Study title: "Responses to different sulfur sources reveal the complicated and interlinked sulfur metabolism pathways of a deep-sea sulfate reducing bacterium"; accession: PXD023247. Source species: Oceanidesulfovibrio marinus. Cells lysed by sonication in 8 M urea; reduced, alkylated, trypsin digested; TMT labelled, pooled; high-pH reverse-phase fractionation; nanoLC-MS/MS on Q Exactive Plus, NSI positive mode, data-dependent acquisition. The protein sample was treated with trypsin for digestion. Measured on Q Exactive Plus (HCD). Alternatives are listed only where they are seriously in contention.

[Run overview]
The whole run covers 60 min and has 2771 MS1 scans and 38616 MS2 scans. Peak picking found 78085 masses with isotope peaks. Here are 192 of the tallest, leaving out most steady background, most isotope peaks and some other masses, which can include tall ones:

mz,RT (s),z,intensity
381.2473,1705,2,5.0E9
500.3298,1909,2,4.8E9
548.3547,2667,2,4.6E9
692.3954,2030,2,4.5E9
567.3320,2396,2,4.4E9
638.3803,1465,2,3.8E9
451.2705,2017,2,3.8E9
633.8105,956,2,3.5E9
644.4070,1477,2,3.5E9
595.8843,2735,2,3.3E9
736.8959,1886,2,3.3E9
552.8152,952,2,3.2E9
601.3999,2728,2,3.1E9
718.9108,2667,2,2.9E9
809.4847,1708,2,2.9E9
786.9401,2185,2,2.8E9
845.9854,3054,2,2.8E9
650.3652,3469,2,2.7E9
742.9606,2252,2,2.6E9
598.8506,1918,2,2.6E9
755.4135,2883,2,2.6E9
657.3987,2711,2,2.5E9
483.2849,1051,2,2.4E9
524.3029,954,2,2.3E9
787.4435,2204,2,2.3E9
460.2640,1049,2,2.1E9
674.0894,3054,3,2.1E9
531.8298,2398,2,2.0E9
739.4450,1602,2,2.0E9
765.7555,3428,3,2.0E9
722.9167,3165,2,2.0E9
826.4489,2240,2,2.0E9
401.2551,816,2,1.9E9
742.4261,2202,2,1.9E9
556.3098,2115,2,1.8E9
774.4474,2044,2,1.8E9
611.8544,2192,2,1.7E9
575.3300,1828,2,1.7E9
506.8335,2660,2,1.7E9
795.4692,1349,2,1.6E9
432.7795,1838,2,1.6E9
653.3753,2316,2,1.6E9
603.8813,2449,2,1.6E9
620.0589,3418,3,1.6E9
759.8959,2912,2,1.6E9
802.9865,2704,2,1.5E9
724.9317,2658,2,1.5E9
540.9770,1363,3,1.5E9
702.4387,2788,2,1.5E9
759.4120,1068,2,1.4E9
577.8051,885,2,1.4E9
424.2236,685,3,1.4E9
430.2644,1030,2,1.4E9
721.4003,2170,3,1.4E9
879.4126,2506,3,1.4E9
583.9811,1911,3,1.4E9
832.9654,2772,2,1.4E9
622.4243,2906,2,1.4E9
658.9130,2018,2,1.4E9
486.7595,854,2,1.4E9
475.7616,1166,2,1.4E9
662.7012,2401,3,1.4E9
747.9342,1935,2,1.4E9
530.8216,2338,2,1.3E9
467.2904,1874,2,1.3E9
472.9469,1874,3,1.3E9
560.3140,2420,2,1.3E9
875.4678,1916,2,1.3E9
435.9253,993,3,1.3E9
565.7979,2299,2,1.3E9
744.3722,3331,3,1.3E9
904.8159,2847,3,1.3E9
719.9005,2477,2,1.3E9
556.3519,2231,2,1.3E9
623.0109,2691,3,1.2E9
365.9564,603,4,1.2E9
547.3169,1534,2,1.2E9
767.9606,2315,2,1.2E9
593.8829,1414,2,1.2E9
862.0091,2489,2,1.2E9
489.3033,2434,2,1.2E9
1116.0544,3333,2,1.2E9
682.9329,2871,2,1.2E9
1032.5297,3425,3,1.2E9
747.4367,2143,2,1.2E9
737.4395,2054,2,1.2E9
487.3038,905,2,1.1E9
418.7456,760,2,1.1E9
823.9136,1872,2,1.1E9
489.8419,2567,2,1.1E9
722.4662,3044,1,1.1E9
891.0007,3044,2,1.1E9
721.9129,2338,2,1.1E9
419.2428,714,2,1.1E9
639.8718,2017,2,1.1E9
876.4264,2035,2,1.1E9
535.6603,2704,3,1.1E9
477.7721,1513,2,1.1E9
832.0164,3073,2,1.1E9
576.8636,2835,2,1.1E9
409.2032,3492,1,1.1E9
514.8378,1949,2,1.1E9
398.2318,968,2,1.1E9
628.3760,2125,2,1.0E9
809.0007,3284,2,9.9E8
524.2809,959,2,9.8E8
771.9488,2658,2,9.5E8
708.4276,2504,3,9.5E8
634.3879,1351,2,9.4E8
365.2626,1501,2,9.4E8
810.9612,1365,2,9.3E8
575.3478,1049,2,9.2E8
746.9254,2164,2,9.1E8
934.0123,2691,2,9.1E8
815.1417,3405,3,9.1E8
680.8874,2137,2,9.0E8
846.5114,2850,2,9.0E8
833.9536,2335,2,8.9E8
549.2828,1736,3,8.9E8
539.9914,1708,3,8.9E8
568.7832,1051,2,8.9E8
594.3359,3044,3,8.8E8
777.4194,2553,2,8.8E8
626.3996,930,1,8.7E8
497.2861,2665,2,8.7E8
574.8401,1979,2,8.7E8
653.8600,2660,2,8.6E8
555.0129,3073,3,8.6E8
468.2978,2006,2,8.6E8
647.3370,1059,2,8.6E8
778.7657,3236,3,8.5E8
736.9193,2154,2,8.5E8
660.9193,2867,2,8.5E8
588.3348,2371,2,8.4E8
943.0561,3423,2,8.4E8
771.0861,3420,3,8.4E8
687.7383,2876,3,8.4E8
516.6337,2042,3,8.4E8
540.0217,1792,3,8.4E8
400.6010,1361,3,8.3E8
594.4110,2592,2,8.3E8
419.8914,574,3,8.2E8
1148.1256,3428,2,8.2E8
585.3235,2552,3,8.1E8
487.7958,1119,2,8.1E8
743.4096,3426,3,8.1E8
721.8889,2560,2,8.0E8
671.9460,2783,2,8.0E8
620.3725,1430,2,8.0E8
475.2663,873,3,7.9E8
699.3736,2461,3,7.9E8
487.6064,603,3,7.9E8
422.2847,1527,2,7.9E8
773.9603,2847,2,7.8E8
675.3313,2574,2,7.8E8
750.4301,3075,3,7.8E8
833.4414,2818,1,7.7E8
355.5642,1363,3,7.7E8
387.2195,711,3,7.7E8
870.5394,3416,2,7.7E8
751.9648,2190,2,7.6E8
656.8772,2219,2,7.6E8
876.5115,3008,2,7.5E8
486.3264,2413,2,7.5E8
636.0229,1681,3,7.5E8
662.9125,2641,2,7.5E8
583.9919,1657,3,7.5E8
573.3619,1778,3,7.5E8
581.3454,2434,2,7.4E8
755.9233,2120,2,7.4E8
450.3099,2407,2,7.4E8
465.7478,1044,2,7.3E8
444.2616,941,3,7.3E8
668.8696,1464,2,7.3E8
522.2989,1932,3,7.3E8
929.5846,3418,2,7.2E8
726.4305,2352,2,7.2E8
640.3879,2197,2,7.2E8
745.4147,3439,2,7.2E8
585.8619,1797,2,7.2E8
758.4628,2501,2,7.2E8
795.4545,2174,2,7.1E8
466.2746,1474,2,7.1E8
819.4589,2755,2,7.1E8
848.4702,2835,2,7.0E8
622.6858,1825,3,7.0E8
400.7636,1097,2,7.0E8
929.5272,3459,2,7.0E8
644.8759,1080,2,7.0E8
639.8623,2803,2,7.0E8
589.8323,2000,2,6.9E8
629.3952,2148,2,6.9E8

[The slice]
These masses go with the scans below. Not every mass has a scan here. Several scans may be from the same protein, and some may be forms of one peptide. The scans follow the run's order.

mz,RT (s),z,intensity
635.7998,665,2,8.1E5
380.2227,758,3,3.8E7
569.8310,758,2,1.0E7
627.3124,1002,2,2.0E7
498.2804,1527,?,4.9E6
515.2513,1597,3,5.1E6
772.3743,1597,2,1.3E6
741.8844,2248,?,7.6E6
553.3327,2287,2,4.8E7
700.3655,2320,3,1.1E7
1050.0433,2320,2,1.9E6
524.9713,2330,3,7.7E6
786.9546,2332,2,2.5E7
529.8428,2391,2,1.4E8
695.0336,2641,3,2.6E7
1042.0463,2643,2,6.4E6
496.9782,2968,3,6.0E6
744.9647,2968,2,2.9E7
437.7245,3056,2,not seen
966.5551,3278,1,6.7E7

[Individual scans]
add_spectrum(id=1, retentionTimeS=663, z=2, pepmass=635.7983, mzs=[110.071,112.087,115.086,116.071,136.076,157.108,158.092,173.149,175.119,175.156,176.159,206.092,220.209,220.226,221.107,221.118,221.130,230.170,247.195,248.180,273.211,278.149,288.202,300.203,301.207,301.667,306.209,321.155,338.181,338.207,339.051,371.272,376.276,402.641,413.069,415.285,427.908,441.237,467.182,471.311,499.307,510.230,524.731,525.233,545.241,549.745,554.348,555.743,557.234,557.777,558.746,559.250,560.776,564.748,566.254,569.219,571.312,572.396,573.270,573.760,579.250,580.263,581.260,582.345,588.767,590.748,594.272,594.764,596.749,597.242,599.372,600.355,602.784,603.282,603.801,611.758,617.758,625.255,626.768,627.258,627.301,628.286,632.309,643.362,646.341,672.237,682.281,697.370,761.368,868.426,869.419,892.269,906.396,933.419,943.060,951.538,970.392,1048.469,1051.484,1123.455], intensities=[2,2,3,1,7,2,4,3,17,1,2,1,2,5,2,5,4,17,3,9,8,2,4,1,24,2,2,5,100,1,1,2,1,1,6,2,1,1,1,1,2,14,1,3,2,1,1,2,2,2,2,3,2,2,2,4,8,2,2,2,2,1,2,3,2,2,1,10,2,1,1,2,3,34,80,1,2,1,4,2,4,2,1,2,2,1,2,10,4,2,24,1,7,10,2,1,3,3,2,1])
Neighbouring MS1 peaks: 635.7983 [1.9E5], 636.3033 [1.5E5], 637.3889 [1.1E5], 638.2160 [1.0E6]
Best candidate: (tmt)-APTM(ox)N(deam)GDYR [high, 98%]
Source protein: NAD(P)/FAD-dependent oxidoreductase (DQK91_07095, A0A6P1ZLX6)
Peak assignments:
R-NH3 immonium 112.087
Y immonium 136.076
y1-H2O 157.108
y1-NH3 158.092
y1 175.119
tag ion 230.170
a1 273.211
b1 301.207
y2-NH3 321.155
y2 338.181
a3 471.311
b3 499.307
y4 510.230
b4-CH4SO 582.345
precursor-CH4SO^2 603.801
y5 625.255
b4 646.341
b5-CH4SO 697.370
b5 761.368
b7-CH4SO 869.419
y8-CH4SO 906.396
b7 933.419
y8 970.392

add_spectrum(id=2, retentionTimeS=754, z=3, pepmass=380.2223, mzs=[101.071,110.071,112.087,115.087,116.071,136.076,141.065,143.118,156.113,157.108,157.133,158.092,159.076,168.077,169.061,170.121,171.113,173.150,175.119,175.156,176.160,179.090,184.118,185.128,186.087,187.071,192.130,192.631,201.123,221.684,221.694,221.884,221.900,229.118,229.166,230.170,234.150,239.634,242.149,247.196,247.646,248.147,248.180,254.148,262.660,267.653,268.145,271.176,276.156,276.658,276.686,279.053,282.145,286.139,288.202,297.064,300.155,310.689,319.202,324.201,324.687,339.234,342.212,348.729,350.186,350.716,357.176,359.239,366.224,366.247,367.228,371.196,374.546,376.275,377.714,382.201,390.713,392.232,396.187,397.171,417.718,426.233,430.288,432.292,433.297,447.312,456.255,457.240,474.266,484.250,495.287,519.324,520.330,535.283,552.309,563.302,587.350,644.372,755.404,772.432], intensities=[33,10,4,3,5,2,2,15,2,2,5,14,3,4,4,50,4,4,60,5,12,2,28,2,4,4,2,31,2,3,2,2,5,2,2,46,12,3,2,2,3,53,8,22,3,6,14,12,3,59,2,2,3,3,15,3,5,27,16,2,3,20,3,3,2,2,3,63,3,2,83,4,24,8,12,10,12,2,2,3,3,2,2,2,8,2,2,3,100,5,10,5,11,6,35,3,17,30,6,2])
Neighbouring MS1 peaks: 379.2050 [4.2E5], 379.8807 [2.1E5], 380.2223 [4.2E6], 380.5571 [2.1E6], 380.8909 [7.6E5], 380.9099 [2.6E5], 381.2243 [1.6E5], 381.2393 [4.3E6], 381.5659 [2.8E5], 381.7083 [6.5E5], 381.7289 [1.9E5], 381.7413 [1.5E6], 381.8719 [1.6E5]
Best candidate: (tmt)-HQGIDAIR [high, 99%]
Source protein: Right handed beta helix region (DQK91_12375, A0A6P1ZJR5)
Peak assignments:
Q immonium 101.071
H immonium 110.071
R-NH3 immonium 112.087
internal GI-CO 143.118
y1-H2O 157.108
internal AI-CO 157.133
y1-NH3 158.092
internal DA-CO 159.076
internal GI 171.113
y1 175.119
b1^2 184.118
internal AI 185.128
internal QG 186.087
internal DA 187.071
internal ID-CO 201.123
internal ID 229.118
tag ion 230.170
b2-NH3^2 239.634
b2^2 248.147
b3-H2O^2 267.653
b3-NH3^2 268.145
y2-NH3 271.176
b3^2 276.658
internal GID 286.139
y2 288.202
internal IDA 300.155
b4-NH3^2 324.687
a1 339.234
y3-NH3 342.212
internal GIDA 357.176
y3 359.239
b1 367.228
precursor-NH3^3 374.546
y7-H2O^2 377.714
b5-NH3^2 382.201
b5^2 390.713
b6-NH3^2 417.718
b6^2 426.233
y4-H2O 456.255
y4-NH3 457.240
y4 474.266
b2 495.287
b3-NH3 535.283
b3 552.309
y5 587.350
y6 644.372
y7-NH3 755.404
y7 772.432

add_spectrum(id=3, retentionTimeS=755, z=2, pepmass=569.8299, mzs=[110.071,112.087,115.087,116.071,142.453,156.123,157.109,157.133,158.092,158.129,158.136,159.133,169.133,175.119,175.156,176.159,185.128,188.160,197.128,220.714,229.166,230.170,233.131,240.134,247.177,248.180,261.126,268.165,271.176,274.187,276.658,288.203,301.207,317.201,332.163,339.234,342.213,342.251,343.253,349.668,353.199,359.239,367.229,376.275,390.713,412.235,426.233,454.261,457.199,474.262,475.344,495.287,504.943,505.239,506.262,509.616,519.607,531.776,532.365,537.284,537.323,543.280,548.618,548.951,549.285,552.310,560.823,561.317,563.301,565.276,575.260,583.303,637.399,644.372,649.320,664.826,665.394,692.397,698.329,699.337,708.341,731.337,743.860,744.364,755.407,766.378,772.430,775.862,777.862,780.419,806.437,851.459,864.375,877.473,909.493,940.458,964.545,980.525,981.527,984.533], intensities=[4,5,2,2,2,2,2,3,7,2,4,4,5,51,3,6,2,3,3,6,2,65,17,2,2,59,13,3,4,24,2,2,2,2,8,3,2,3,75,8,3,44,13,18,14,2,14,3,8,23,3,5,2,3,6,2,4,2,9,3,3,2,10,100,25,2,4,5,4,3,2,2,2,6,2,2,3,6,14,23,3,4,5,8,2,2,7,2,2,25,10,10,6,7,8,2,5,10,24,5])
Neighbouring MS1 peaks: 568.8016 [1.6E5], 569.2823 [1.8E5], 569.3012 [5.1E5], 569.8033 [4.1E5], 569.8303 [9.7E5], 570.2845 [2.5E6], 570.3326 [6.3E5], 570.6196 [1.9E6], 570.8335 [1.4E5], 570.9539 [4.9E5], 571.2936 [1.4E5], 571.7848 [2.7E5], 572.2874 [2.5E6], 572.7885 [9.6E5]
The same neutral mass as scan 2, in a different charge state and at about the same time. Shared peaks include scan 2's b5^2, b6^2, y1, y2, y3, y4, y6 and y7.
Best candidate: (tmt)-HQGIDAIR [high, 99%]
Source protein: Right handed beta helix region (DQK91_12375, A0A6P1ZJR5)
Peak assignments:
H immonium 110.071
R-NH3 immonium 112.087
y1-H2O 157.109
y1-NH3 158.092
y1 175.119
tag ion 230.170
y2-NH3 271.176
y2 288.203
a1 339.234
y3-NH3 342.213
y3 359.239
b1 367.229
b5^2 390.713
b6^2 426.233
y4 474.262
b2 495.287
b3 552.310
precursor-H2O^2 560.823
precursor-NH3^2 561.317
a4 637.399
y6 644.372
b4 665.394
y7-NH3 755.407
y7 772.430
b5 780.419
b6 851.459
b7 964.545

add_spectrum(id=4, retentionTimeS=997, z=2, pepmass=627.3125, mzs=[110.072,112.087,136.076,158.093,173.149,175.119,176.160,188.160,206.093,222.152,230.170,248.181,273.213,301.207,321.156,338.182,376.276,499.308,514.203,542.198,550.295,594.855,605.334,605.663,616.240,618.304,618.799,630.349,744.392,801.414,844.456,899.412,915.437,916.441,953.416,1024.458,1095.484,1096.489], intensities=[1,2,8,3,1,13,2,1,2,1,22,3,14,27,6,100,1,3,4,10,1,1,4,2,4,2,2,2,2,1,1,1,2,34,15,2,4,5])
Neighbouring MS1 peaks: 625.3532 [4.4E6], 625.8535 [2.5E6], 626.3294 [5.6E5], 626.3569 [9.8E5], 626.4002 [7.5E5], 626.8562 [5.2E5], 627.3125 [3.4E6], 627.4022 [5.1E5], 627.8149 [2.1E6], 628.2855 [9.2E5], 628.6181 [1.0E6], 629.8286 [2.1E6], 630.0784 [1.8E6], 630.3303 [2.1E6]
Relative to scan 1, this peptide measures about 16.97 Da lighter. Recurring here: that scan's b1, b3, y1 and y2. Moved by the same mass: scan 1's b5 to 744.392, b7 to 916.441, y8 to 953.416.
Best candidate: (tmt)-APTMNGDYR [high, 99%]
Source protein: NAD(P)/FAD-dependent oxidoreductase (DQK91_07095, A0A6P1ZLX6)
Peak assignments:
R-NH3 immonium 112.087
Y immonium 136.076
y1-NH3 158.093
y1 175.119
tag ion 230.170
a1 273.213
b1 301.207
y2-NH3 321.156
y2 338.182
b3 499.308
internal PTMNGD 616.240
precursor-H2O^2 618.304
precursor-NH3^2 618.799
b4 630.349
b5 744.392
b6 801.414
b7-NH3 899.412
b7 916.441
y8 953.416

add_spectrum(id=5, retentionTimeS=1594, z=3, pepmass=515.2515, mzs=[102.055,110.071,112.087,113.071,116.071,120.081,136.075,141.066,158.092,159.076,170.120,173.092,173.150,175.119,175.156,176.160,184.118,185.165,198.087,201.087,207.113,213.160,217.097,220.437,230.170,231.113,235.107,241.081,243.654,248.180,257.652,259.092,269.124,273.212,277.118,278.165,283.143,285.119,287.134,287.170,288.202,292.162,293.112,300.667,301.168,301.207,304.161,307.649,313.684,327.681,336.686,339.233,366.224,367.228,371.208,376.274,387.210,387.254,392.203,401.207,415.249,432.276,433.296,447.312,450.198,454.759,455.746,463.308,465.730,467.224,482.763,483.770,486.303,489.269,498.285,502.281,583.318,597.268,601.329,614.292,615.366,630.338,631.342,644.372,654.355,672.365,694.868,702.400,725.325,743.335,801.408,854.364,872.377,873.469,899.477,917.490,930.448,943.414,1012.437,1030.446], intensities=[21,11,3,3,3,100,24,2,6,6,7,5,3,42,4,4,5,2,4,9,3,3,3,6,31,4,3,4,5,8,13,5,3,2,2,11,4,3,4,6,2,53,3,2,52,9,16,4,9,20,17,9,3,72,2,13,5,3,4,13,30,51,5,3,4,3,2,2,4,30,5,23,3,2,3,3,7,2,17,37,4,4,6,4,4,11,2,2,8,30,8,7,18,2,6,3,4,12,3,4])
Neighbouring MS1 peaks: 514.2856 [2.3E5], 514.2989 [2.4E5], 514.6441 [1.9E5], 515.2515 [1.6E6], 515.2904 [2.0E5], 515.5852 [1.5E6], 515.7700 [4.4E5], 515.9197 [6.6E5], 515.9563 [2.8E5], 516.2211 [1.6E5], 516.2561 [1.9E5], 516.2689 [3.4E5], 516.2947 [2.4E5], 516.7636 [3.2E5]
Best candidate: (tmt)-HFSAEEFYER [high, 99%]
Source protein: Ferric uptake regulation protein (DQK91_17445, A0A6P1ZFY4)
Peak assignments:
E immonium 102.055
H immonium 110.071
R-NH3 immonium 112.087
F immonium 120.081
Y immonium 136.075
internal SA-H2O 141.066
y1-NH3 158.092
internal SA 159.076
internal AE-CO 173.092
y1 175.119
b1^2 184.118
internal AE 201.087
internal FS-CO 207.113
internal FS-H2O 217.097
tag ion 230.170
internal FS 235.107
internal EE-H2O 241.081
b2^2 257.652
internal EE 259.092
internal EF 277.118
y2-NH3 287.134
b3-H2O^2 292.162
internal YE 293.112
b3^2 301.168
y2 304.161
y4^2 307.649
b4-H2O^2 327.681
b4^2 336.686
a1 339.233
b1 367.228
b5-H2O^2 392.203
b5^2 401.207
y3-NH3 450.198
b6^2 465.730
y3 467.224
a2 486.303
b3-H2O 583.318
y4-NH3 597.268
b3 601.329
y4 614.292
a4 644.372
b4-H2O 654.355
b4 672.365
y5-H2O 725.325
y5 743.335
b5 801.408
y6-H2O 854.364
y6 872.377
b6 930.448
y7 943.414
y8-H2O 1012.437
y8 1030.446

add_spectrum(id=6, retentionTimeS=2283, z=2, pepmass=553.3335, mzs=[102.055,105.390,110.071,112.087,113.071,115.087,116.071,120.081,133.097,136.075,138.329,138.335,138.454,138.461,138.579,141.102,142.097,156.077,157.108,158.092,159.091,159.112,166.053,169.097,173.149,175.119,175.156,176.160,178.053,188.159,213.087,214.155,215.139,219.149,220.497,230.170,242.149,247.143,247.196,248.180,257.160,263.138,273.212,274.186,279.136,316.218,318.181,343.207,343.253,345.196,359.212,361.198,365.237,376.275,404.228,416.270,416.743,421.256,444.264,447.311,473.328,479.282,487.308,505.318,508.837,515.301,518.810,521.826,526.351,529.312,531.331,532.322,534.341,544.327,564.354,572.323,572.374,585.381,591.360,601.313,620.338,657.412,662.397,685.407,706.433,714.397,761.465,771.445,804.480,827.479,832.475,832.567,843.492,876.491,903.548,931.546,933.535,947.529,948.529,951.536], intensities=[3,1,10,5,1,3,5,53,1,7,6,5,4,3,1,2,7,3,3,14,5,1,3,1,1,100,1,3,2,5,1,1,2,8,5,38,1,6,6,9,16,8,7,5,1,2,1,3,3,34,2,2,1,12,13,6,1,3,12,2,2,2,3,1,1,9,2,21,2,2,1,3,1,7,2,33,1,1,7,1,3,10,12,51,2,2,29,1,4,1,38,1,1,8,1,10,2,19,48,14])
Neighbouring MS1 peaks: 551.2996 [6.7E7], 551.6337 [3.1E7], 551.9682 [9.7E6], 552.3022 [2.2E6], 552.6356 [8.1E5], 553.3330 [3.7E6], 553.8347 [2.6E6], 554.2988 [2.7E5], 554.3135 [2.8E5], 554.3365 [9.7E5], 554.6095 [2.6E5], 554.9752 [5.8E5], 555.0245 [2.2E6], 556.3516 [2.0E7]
Best candidate: (tmt)-DVAGIFVR [high, 99%]
Source protein: Right handed beta helix region (DQK91_12375, A0A6P1ZJR5)
Peak assignments:
R-NH3 immonium 112.087
F immonium 120.081
y1-H2O 157.108
y1-NH3 158.092
y1 175.119
internal FV-CO 219.149
tag ion 230.170
internal AGI 242.149
internal FV 247.143
y2-NH3 257.160
y2 274.186
internal GIF 318.181
b1 345.196
y3-NH3 404.228
a2 416.270
y3 421.256
b2 444.264
a3 487.308
b3 515.301
y4 534.341
precursor-H2O^2 544.327
b4 572.323
y5 591.360
a5 657.412
y6 662.397
b5 685.407
y7 761.465
a6 804.480
b6 832.475
a7 903.548
b7 931.546

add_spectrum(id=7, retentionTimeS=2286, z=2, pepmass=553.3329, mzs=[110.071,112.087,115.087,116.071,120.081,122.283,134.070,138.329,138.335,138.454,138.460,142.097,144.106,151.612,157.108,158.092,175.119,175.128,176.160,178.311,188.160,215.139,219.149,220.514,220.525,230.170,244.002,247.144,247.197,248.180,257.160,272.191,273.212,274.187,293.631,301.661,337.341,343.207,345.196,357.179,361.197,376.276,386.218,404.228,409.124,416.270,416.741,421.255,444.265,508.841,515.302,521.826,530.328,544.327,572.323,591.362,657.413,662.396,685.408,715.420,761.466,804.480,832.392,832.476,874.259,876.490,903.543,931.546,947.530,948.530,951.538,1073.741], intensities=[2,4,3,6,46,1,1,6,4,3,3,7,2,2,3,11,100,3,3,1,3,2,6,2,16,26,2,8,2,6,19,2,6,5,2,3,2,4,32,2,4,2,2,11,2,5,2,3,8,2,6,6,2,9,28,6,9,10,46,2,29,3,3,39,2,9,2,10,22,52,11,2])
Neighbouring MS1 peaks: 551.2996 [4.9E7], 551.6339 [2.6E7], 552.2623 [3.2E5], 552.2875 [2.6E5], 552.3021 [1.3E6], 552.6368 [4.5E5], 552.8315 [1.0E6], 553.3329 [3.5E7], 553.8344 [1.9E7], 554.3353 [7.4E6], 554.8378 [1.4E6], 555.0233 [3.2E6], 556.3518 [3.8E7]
The same precursor as scan 6 and at about the same time. Recurring here: that scan's b6, b7, y1, y2, y3, y5, y6 and y7.
Best candidate: (tmt)-DVAGIFVR [high, 99%]
Source protein: Right handed beta helix region (DQK91_12375, A0A6P1ZJR5)
Peak assignments:
R-NH3 immonium 112.087
F immonium 120.081
y1-H2O 157.108
y1-NH3 158.092
y1 175.119
internal FV-CO 219.149
tag ion 230.170
internal FV 247.144
y2-NH3 257.160
y2 274.187
b1 345.196
y3-NH3 404.228
a2 416.270
y3 421.255
b2 444.265
b3 515.302
precursor-H2O^2 544.327
b4 572.323
y5 591.362
a5 657.413
y6 662.396
b5 685.408
y7 761.466
a6 804.480
b6 832.476
a7 903.543
b7 931.546

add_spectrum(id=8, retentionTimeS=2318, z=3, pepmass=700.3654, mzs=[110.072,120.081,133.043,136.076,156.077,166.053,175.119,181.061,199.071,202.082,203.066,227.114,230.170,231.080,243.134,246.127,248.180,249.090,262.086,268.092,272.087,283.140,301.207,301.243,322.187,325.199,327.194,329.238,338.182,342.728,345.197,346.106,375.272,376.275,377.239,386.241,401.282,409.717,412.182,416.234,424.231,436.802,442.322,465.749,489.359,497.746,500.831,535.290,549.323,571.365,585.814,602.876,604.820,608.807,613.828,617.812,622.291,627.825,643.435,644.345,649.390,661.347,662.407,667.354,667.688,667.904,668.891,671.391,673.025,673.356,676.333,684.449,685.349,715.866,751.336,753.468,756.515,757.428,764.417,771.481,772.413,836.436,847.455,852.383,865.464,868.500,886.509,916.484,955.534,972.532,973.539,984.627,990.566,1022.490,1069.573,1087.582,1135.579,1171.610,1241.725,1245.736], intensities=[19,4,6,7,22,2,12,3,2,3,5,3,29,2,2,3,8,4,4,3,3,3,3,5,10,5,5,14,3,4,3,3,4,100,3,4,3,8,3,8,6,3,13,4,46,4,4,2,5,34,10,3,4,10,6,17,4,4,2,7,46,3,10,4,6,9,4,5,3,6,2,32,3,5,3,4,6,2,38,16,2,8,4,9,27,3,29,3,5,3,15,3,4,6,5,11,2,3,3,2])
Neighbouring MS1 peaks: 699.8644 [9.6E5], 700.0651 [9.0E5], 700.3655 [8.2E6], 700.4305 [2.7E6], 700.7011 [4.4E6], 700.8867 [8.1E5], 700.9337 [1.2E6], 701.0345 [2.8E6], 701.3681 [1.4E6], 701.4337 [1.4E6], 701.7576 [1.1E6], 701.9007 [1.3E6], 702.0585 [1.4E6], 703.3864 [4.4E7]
Best candidate: (tmt)-VIELSDSNM(ox)TDC(cam)LK(tmt) [high, 99%]
Source protein: PPM-type phosphatase domain-containing protein (E8L03_11380, A0ABX6NHG9)
Peak assignments:
C(cam) immonium 133.043
internal SN 202.082
internal SD 203.066
tag ion 230.170
internal M(ox)T-H2O 231.080
internal IE 243.134
internal M(ox)T 249.090
internal NM(ox) 262.086
a1 301.243
y3^2 325.199
b1 329.238
y1 376.275
y5-H2O^2 424.231
b2 442.322
y2 489.359
y6-H2O^2 497.746
b3 571.365
y3 649.390
b4 684.449
b5-H2O 753.468
y4 764.417
b5 771.481
y5-H2O 847.455
y5 865.464
b6-H2O 868.500
b6 886.509
b7-H2O 955.534
b7 973.539
b8-H2O 1069.573
b8 1087.582

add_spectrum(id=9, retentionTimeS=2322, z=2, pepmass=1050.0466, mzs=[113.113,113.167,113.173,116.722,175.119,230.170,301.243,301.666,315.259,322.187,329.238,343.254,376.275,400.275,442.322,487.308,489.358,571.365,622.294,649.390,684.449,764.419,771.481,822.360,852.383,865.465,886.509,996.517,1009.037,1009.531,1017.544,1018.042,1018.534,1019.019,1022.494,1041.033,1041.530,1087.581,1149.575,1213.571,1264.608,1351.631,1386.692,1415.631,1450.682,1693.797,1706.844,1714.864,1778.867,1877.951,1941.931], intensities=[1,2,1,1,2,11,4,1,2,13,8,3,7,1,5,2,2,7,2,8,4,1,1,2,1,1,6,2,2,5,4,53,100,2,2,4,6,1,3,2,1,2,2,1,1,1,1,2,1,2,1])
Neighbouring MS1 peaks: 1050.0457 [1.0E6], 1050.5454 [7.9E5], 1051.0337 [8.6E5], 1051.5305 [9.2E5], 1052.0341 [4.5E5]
The same neutral mass as scan 8, at another charge and at about the same time. The peaks in common include that scan's b5, b6, b8, y1, y2, y3, y4 and y5.
Best candidate: (tmt)-VIELSDSNM(ox)TDC(cam)LK(tmt) [high, 99%]
Source protein: PPM-type phosphatase domain-containing protein (E8L03_11380, A0ABX6NHG9)
Peak assignments:
tag ion 230.170
a1 301.243
b1 329.238
y1 376.275
b2 442.322
y2 489.358
b3 571.365
y3 649.390
b4 684.449
y4 764.419
b5 771.481
y5 865.465
b6 886.509
precursor-CH4SO^2 1018.042
precursor-H2O^2 1041.033
precursor-NH3^2 1041.530
b8 1087.581
y8-CH4SO 1149.575
y8 1213.571
y9-CH4SO 1264.608
y10-CH4SO 1351.631
b11-CH4SO 1386.692
y10 1415.631
b11 1450.682
y13-CH4SO 1706.844

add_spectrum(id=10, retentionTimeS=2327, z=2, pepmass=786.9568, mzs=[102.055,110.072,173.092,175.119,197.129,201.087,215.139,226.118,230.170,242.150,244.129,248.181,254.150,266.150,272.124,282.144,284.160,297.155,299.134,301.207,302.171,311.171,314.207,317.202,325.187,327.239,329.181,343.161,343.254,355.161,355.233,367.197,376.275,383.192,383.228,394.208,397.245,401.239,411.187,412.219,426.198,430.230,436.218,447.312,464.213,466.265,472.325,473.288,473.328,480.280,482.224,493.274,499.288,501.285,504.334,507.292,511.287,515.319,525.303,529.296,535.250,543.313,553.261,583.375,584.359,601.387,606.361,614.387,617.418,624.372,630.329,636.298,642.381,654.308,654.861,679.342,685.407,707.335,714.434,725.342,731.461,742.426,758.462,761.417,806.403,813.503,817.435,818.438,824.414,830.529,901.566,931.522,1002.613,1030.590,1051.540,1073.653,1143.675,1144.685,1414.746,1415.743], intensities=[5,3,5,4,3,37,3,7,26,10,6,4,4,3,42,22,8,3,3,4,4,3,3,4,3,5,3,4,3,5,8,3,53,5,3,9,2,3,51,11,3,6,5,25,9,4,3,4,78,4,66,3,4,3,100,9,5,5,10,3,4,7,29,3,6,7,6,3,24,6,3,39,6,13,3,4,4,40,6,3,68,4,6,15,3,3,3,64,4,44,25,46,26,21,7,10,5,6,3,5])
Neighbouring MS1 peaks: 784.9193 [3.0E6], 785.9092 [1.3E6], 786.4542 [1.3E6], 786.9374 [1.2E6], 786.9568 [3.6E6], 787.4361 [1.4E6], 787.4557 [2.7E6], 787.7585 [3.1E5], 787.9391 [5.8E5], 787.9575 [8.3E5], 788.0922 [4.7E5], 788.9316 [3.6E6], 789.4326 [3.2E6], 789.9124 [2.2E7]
Best candidate: AGLSTLVLGC(cam)QPK(tmt) [high, 99%]
Source protein: NAD(P)/FAD-dependent oxidoreductase (DQK91_07095, A0A6P1ZLX6)
Peak assignments:
tag ion 230.170
b3 242.150
internal LST-H2O 284.160
internal LST 302.171
b4-H2O 311.171
internal TLV 314.207
b4 329.181
y1 376.275
internal STLV 401.239
b5-H2O 412.219
b5 430.230
y6^2 466.265
y2 473.328
a6 515.319
b6-H2O 525.303
b6 543.313
y3-H2O 583.375
y3-NH3 584.359
y3 601.387
a7 614.387
b7-H2O 624.372
b7 642.381
y12-H2O^2 742.426
y4 761.417
y5 818.438
y6 931.522
y7 1030.590
y8 1143.675
y8 isotope 1144.685

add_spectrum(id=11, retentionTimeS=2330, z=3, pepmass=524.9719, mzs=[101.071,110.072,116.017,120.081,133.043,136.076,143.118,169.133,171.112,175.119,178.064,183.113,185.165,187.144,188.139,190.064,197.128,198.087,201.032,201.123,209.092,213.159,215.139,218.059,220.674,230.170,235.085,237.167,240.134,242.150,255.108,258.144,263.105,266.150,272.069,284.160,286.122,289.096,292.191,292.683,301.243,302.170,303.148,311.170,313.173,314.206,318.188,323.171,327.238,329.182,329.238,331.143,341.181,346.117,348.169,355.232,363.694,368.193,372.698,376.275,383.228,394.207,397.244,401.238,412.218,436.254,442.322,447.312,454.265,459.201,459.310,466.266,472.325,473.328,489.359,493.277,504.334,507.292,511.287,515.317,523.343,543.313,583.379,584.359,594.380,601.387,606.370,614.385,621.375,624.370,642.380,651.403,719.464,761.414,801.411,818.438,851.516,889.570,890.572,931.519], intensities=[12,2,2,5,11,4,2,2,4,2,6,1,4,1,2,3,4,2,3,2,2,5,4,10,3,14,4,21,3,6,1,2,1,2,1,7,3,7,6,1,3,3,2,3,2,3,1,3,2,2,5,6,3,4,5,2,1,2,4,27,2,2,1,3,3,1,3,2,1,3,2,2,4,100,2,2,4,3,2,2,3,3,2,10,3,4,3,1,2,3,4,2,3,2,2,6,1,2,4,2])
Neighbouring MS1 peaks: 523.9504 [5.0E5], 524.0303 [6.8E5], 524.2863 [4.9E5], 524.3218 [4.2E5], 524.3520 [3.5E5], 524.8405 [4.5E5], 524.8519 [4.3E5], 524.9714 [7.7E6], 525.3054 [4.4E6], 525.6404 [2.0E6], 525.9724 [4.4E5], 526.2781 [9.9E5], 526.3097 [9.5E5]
The same neutral mass as scan 10, at another charge and at about the same time. Recurring here: that scan's b7, y1, y2, y3, y4, y5, y6 and y6^2.
Best candidate: AGLSTLVLGC(cam)QPK(tmt) [high, 99%]
Source protein: NAD(P)/FAD-dependent oxidoreductase (DQK91_07095, A0A6P1ZLX6)
Peak assignments:
a2 101.071
C(cam) immonium 133.043
internal GL-CO 143.118
internal GL 171.112
internal LS-H2O 183.113
internal LV-CO 185.165
internal TL-CO 187.144
internal GC(cam)-CO 190.064
internal TL-H2O 197.128
internal LS 201.123
internal LV 213.159
internal TL 215.139
internal GC(cam) 218.059
tag ion 230.170
y2^2 237.167
internal GLS-H2O 240.134
b3 242.150
internal GLS 258.144
internal LST-H2O 284.160
internal C(cam)Q 289.096
y3-NH3^2 292.683
internal LST 302.170
b4-H2O 311.170
internal TLV 314.206
b4 329.182
internal LGC(cam) 331.143
internal GC(cam)Q 346.117
y4-NH3^2 372.698
y1 376.275
internal STLV 401.238
b5-H2O 412.218
internal LGC(cam)Q 459.201
y6^2 466.266
y2 473.328
a6 515.317
b6 543.313
y3-H2O 583.379
y3-NH3 584.359
y3 601.387
a7 614.385
b7-H2O 624.370
b7 642.380
y4 761.414
y5-NH3 801.411
y5 818.438
y6 931.519

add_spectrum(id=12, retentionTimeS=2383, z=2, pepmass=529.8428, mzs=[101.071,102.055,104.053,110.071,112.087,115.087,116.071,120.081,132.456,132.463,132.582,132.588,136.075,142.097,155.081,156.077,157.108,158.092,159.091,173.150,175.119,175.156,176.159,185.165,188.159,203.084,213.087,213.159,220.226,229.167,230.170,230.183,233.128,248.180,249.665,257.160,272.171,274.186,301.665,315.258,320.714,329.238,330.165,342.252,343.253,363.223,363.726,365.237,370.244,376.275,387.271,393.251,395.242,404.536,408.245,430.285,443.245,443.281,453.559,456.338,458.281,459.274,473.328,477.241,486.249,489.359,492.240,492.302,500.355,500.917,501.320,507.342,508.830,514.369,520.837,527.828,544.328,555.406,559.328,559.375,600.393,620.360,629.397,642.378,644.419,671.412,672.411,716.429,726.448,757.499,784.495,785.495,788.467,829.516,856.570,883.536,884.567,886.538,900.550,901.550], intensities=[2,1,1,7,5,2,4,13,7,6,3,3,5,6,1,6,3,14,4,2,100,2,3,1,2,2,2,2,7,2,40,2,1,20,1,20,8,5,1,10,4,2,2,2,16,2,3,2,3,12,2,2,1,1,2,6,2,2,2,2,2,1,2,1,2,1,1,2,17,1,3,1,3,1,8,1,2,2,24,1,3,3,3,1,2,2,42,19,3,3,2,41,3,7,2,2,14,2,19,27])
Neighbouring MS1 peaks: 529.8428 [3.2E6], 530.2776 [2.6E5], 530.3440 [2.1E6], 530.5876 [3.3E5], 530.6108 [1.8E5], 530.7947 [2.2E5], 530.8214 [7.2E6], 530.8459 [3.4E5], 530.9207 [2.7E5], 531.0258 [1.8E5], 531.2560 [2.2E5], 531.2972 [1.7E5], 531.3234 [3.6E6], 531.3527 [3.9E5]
Best candidate: (tmt)-LSELIVR [high, 99%]
Source protein: Betaine-aldehyde dehydrogenase (betB, A0ABX6NKS1)
Peak assignments:
E immonium 102.055
R-NH3 immonium 112.087
y1-H2O 157.108
y1-NH3 158.092
y1 175.119
internal IV-CO 185.165
internal IV 213.159
tag ion 230.170
y2-NH3 257.160
y2 274.186
a1 315.258
internal SEL 330.165
b1 343.253
y3-NH3 370.244
y3 387.271
b2 430.285
y4 500.355
precursor-H2O^2 520.837
b3 559.328
y5 629.397
a4 644.419
b4 672.411
y6 716.429
a5 757.499
b5 785.495
a6 856.570
b6 884.567

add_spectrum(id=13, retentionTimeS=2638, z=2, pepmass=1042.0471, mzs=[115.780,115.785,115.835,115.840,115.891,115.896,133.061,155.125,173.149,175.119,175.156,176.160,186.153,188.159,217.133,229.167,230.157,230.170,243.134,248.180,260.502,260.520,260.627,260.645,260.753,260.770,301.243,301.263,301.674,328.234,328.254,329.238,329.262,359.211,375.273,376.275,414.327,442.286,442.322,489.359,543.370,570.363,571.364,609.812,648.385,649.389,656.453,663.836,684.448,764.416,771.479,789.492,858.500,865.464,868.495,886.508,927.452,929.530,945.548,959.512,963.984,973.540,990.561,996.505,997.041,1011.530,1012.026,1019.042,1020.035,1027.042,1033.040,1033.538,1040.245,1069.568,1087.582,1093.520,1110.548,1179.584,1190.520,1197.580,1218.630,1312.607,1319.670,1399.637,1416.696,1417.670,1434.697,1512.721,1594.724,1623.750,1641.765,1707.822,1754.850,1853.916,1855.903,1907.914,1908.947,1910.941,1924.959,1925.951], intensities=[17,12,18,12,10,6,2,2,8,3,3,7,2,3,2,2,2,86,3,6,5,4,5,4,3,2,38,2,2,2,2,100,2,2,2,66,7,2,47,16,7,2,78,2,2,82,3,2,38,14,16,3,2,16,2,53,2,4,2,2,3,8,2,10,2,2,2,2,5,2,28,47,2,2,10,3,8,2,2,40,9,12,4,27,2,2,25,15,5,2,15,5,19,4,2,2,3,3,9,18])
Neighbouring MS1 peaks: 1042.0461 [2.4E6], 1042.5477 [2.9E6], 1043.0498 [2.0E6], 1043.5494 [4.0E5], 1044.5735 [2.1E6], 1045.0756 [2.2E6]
Compared with scan 8, this peptide measures about 15.99 Da lighter. The peaks in common include that scan's b6, b7, b8, y1, y2, y3, y4 and y5.
Best candidate: (tmt)-VIELSDSNMTDC(cam)LK(tmt) [high, 99%]
Source protein: PPM-type phosphatase domain-containing protein (E8L03_11380, A0ABX6NHG9)
Peak assignments:
tag ion 230.170
internal IE 243.134
a1 301.243
b1 329.238
y1 376.275
a2 414.327
b2 442.322
y2 489.359
a3 543.370
b3 571.364
y3 649.389
a4 656.453
b4 684.448
y4 764.416
b5 771.479
y5 865.464
b6-H2O 868.495
b6 886.508
a7 945.548
b7 973.540
y6 996.505
precursor-H2O^2 1033.040
precursor-NH3^2 1033.538
b8-H2O 1069.568
b8 1087.582
y7-NH3 1093.520
y7 1110.548
y8 1197.580
b9 1218.630
y9 1312.607
b10 1319.670
y10 1399.637
b11-H2O 1416.696
b11-NH3 1417.670
b11 1434.697
y11 1512.721
b12 1594.724
y12-H2O 1623.750
y12 1641.765
b13 1707.822
y13 1754.850

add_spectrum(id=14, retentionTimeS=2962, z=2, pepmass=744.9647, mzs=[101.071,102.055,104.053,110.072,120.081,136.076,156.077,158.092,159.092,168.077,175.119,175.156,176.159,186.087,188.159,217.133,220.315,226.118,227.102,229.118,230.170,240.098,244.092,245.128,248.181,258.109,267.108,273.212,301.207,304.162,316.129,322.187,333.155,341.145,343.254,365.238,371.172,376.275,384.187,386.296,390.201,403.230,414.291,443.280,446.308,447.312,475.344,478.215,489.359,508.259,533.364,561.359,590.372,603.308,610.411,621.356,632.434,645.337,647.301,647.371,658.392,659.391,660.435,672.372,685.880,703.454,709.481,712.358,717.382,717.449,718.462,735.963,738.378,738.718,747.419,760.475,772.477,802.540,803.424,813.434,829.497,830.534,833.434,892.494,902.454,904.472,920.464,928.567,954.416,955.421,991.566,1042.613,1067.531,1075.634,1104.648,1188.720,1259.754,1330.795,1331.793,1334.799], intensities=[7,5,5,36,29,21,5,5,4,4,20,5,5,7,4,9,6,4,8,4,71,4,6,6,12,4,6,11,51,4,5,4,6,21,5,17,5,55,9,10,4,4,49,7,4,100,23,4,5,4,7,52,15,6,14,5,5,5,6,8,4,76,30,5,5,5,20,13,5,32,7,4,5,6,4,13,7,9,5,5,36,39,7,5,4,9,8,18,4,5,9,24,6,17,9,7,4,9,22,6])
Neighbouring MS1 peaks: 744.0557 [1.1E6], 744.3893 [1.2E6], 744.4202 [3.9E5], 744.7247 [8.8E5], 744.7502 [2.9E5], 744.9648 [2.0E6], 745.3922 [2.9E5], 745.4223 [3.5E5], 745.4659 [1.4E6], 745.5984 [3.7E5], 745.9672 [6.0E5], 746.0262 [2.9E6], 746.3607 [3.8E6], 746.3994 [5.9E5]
Best candidate: (tmt)-ALFVGLPDAK(tmt) [high, 99%]
Source protein: Right handed beta helix region (DQK91_12375, A0A6P1ZJR5)
Peak assignments:
F immonium 120.081
tag ion 230.170
a1 273.212
b1 301.207
y1 376.275
a2 386.296
b2 414.291
y2 447.312
a3 533.364
b3 561.359
y4 659.391
b5 717.449
precursor-H2O^2 735.963
y5 772.477
a6 802.540
y6 829.497
b6 830.534
y7 928.567
b8 1042.613
y8 1075.634
y9 1188.720

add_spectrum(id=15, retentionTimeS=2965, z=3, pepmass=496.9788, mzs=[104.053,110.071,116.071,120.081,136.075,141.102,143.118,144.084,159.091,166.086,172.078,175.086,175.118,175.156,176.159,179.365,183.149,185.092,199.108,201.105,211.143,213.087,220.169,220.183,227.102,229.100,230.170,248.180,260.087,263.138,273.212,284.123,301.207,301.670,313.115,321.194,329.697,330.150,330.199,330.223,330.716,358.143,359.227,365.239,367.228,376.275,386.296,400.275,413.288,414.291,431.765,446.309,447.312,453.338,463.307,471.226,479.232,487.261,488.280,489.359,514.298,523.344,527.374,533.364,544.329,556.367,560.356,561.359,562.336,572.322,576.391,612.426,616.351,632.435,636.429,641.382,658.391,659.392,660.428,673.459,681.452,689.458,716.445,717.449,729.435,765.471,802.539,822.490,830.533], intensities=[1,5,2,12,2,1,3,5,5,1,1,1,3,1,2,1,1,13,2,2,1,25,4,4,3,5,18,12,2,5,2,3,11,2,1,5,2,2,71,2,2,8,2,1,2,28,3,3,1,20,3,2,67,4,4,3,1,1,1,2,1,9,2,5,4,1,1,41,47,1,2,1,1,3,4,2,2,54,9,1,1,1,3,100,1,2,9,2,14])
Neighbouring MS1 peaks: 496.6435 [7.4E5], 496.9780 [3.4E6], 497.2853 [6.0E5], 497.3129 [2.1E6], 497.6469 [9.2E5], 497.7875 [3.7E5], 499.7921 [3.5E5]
Same neutral mass as scan 14, in a different charge state and at about the same time. Shared peaks include that scan's b1, b2, b3, b5, b6, y1, y2 and y4.
Best candidate: (tmt)-ALFVGLPDAK(tmt) [high, 99%]
Source protein: Right handed beta helix region (DQK91_12375, A0A6P1ZJR5)
Peak assignments:
F immonium 120.081
internal LP-CO 183.149
internal PD-CO 185.092
internal LP 211.143
internal PD 213.087
tag ion 230.170
a1 273.212
internal PDA 284.123
b1 301.207
y4-H2O^2 321.194
y4^2 330.199
y1 376.275
a2 386.296
b2 414.291
y2 447.312
a3 533.364
y3-H2O 544.329
b3 561.359
y3 562.336
a4 632.435
y4-H2O 641.382
y4 659.392
b4 660.428
a5 689.458
b5 717.449
a6 802.539
b6 830.533

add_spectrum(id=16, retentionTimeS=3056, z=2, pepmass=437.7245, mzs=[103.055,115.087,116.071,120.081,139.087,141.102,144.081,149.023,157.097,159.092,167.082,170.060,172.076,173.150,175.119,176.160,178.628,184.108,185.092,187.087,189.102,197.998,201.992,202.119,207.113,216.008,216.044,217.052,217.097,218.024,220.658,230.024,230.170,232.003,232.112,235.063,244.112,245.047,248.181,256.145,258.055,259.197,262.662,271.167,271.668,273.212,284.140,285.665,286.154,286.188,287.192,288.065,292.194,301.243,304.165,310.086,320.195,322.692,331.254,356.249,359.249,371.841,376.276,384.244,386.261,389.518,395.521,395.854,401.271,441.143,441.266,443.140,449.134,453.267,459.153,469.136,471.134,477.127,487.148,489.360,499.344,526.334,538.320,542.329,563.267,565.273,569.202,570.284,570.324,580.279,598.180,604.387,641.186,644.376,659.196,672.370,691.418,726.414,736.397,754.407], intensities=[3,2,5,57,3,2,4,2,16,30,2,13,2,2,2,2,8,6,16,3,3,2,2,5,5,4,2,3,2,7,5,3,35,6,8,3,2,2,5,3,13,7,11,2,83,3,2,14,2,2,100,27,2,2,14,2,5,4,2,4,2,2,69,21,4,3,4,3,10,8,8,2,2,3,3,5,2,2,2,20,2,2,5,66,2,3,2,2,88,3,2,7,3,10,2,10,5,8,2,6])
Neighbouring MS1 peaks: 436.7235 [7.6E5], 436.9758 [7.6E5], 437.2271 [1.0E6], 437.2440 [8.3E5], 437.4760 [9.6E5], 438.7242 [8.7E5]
Best candidate: not identified

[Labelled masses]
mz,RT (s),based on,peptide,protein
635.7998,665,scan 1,(tmt)-APTM(ox)N(deam)GDYR,NAD(P)/FAD-dependent oxidoreductase (A0A6P1ZLX6)
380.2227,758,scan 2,(tmt)-HQGIDAIR,Right handed beta helix region (A0A6P1ZJR5)
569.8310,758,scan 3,(tmt)-HQGIDAIR,Right handed beta helix region (A0A6P1ZJR5)
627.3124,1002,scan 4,(tmt)-APTMNGDYR,NAD(P)/FAD-dependent oxidoreductase (A0A6P1ZLX6)
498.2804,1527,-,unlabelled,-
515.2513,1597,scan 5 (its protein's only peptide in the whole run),(tmt)-HFSAEEFYER,Ferric uptake regulation protein (A0A6P1ZFY4) (rests on one peptide)
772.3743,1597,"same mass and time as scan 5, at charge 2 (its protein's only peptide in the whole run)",(tmt)-HFSAEEFYER,Ferric uptake regulation protein (A0A6P1ZFY4) (rests on one peptide)
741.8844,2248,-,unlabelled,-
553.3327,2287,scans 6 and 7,(tmt)-DVAGIFVR,Right handed beta helix region (A0A6P1ZJR5)
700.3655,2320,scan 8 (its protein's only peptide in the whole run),(tmt)-VIELSDSNM(ox)TDC(cam)LK(tmt),PPM-type phosphatase domain-containing protein (A0ABX6NHG9) (rests on one peptide)
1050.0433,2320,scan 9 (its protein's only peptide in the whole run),(tmt)-VIELSDSNM(ox)TDC(cam)LK(tmt),PPM-type phosphatase domain-containing protein (A0ABX6NHG9) (rests on one peptide)
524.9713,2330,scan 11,AGLSTLVLGC(cam)QPK(tmt),NAD(P)/FAD-dependent oxidoreductase (A0A6P1ZLX6)
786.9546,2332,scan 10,AGLSTLVLGC(cam)QPK(tmt),NAD(P)/FAD-dependent oxidoreductase (A0A6P1ZLX6)
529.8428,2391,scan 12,(tmt)-LSELIVR,betB
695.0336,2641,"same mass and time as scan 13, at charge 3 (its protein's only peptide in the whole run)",(tmt)-VIELSDSNMTDC(cam)LK(tmt),PPM-type phosphatase domain-containing protein (A0ABX6NHG9) (rests on one peptide)
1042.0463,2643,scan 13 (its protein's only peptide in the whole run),(tmt)-VIELSDSNMTDC(cam)LK(tmt),PPM-type phosphatase domain-containing protein (A0ABX6NHG9) (rests on one peptide)
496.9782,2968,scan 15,(tmt)-ALFVGLPDAK(tmt),Right handed beta helix region (A0A6P1ZJR5)
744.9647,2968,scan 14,(tmt)-ALFVGLPDAK(tmt),Right handed beta helix region (A0A6P1ZJR5)
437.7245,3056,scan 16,unlabelled,-
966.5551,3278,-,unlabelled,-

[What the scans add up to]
- Scans 1, 4, 10 and 11: 2 peptides of NAD(P)/FAD-dependent oxidoreductase (DQK91_07095, A0A6P1ZLX6). These scans cover residues 25-37 and 175-183 of its 302 residues.
- Scans 2, 3, 6, 7, 14 and 15: 3 peptides of Right handed beta helix region (DQK91_12375, A0A6P1ZJR5). These scans cover residues 194-201, 224-231 and 374-383 of its 609 residues.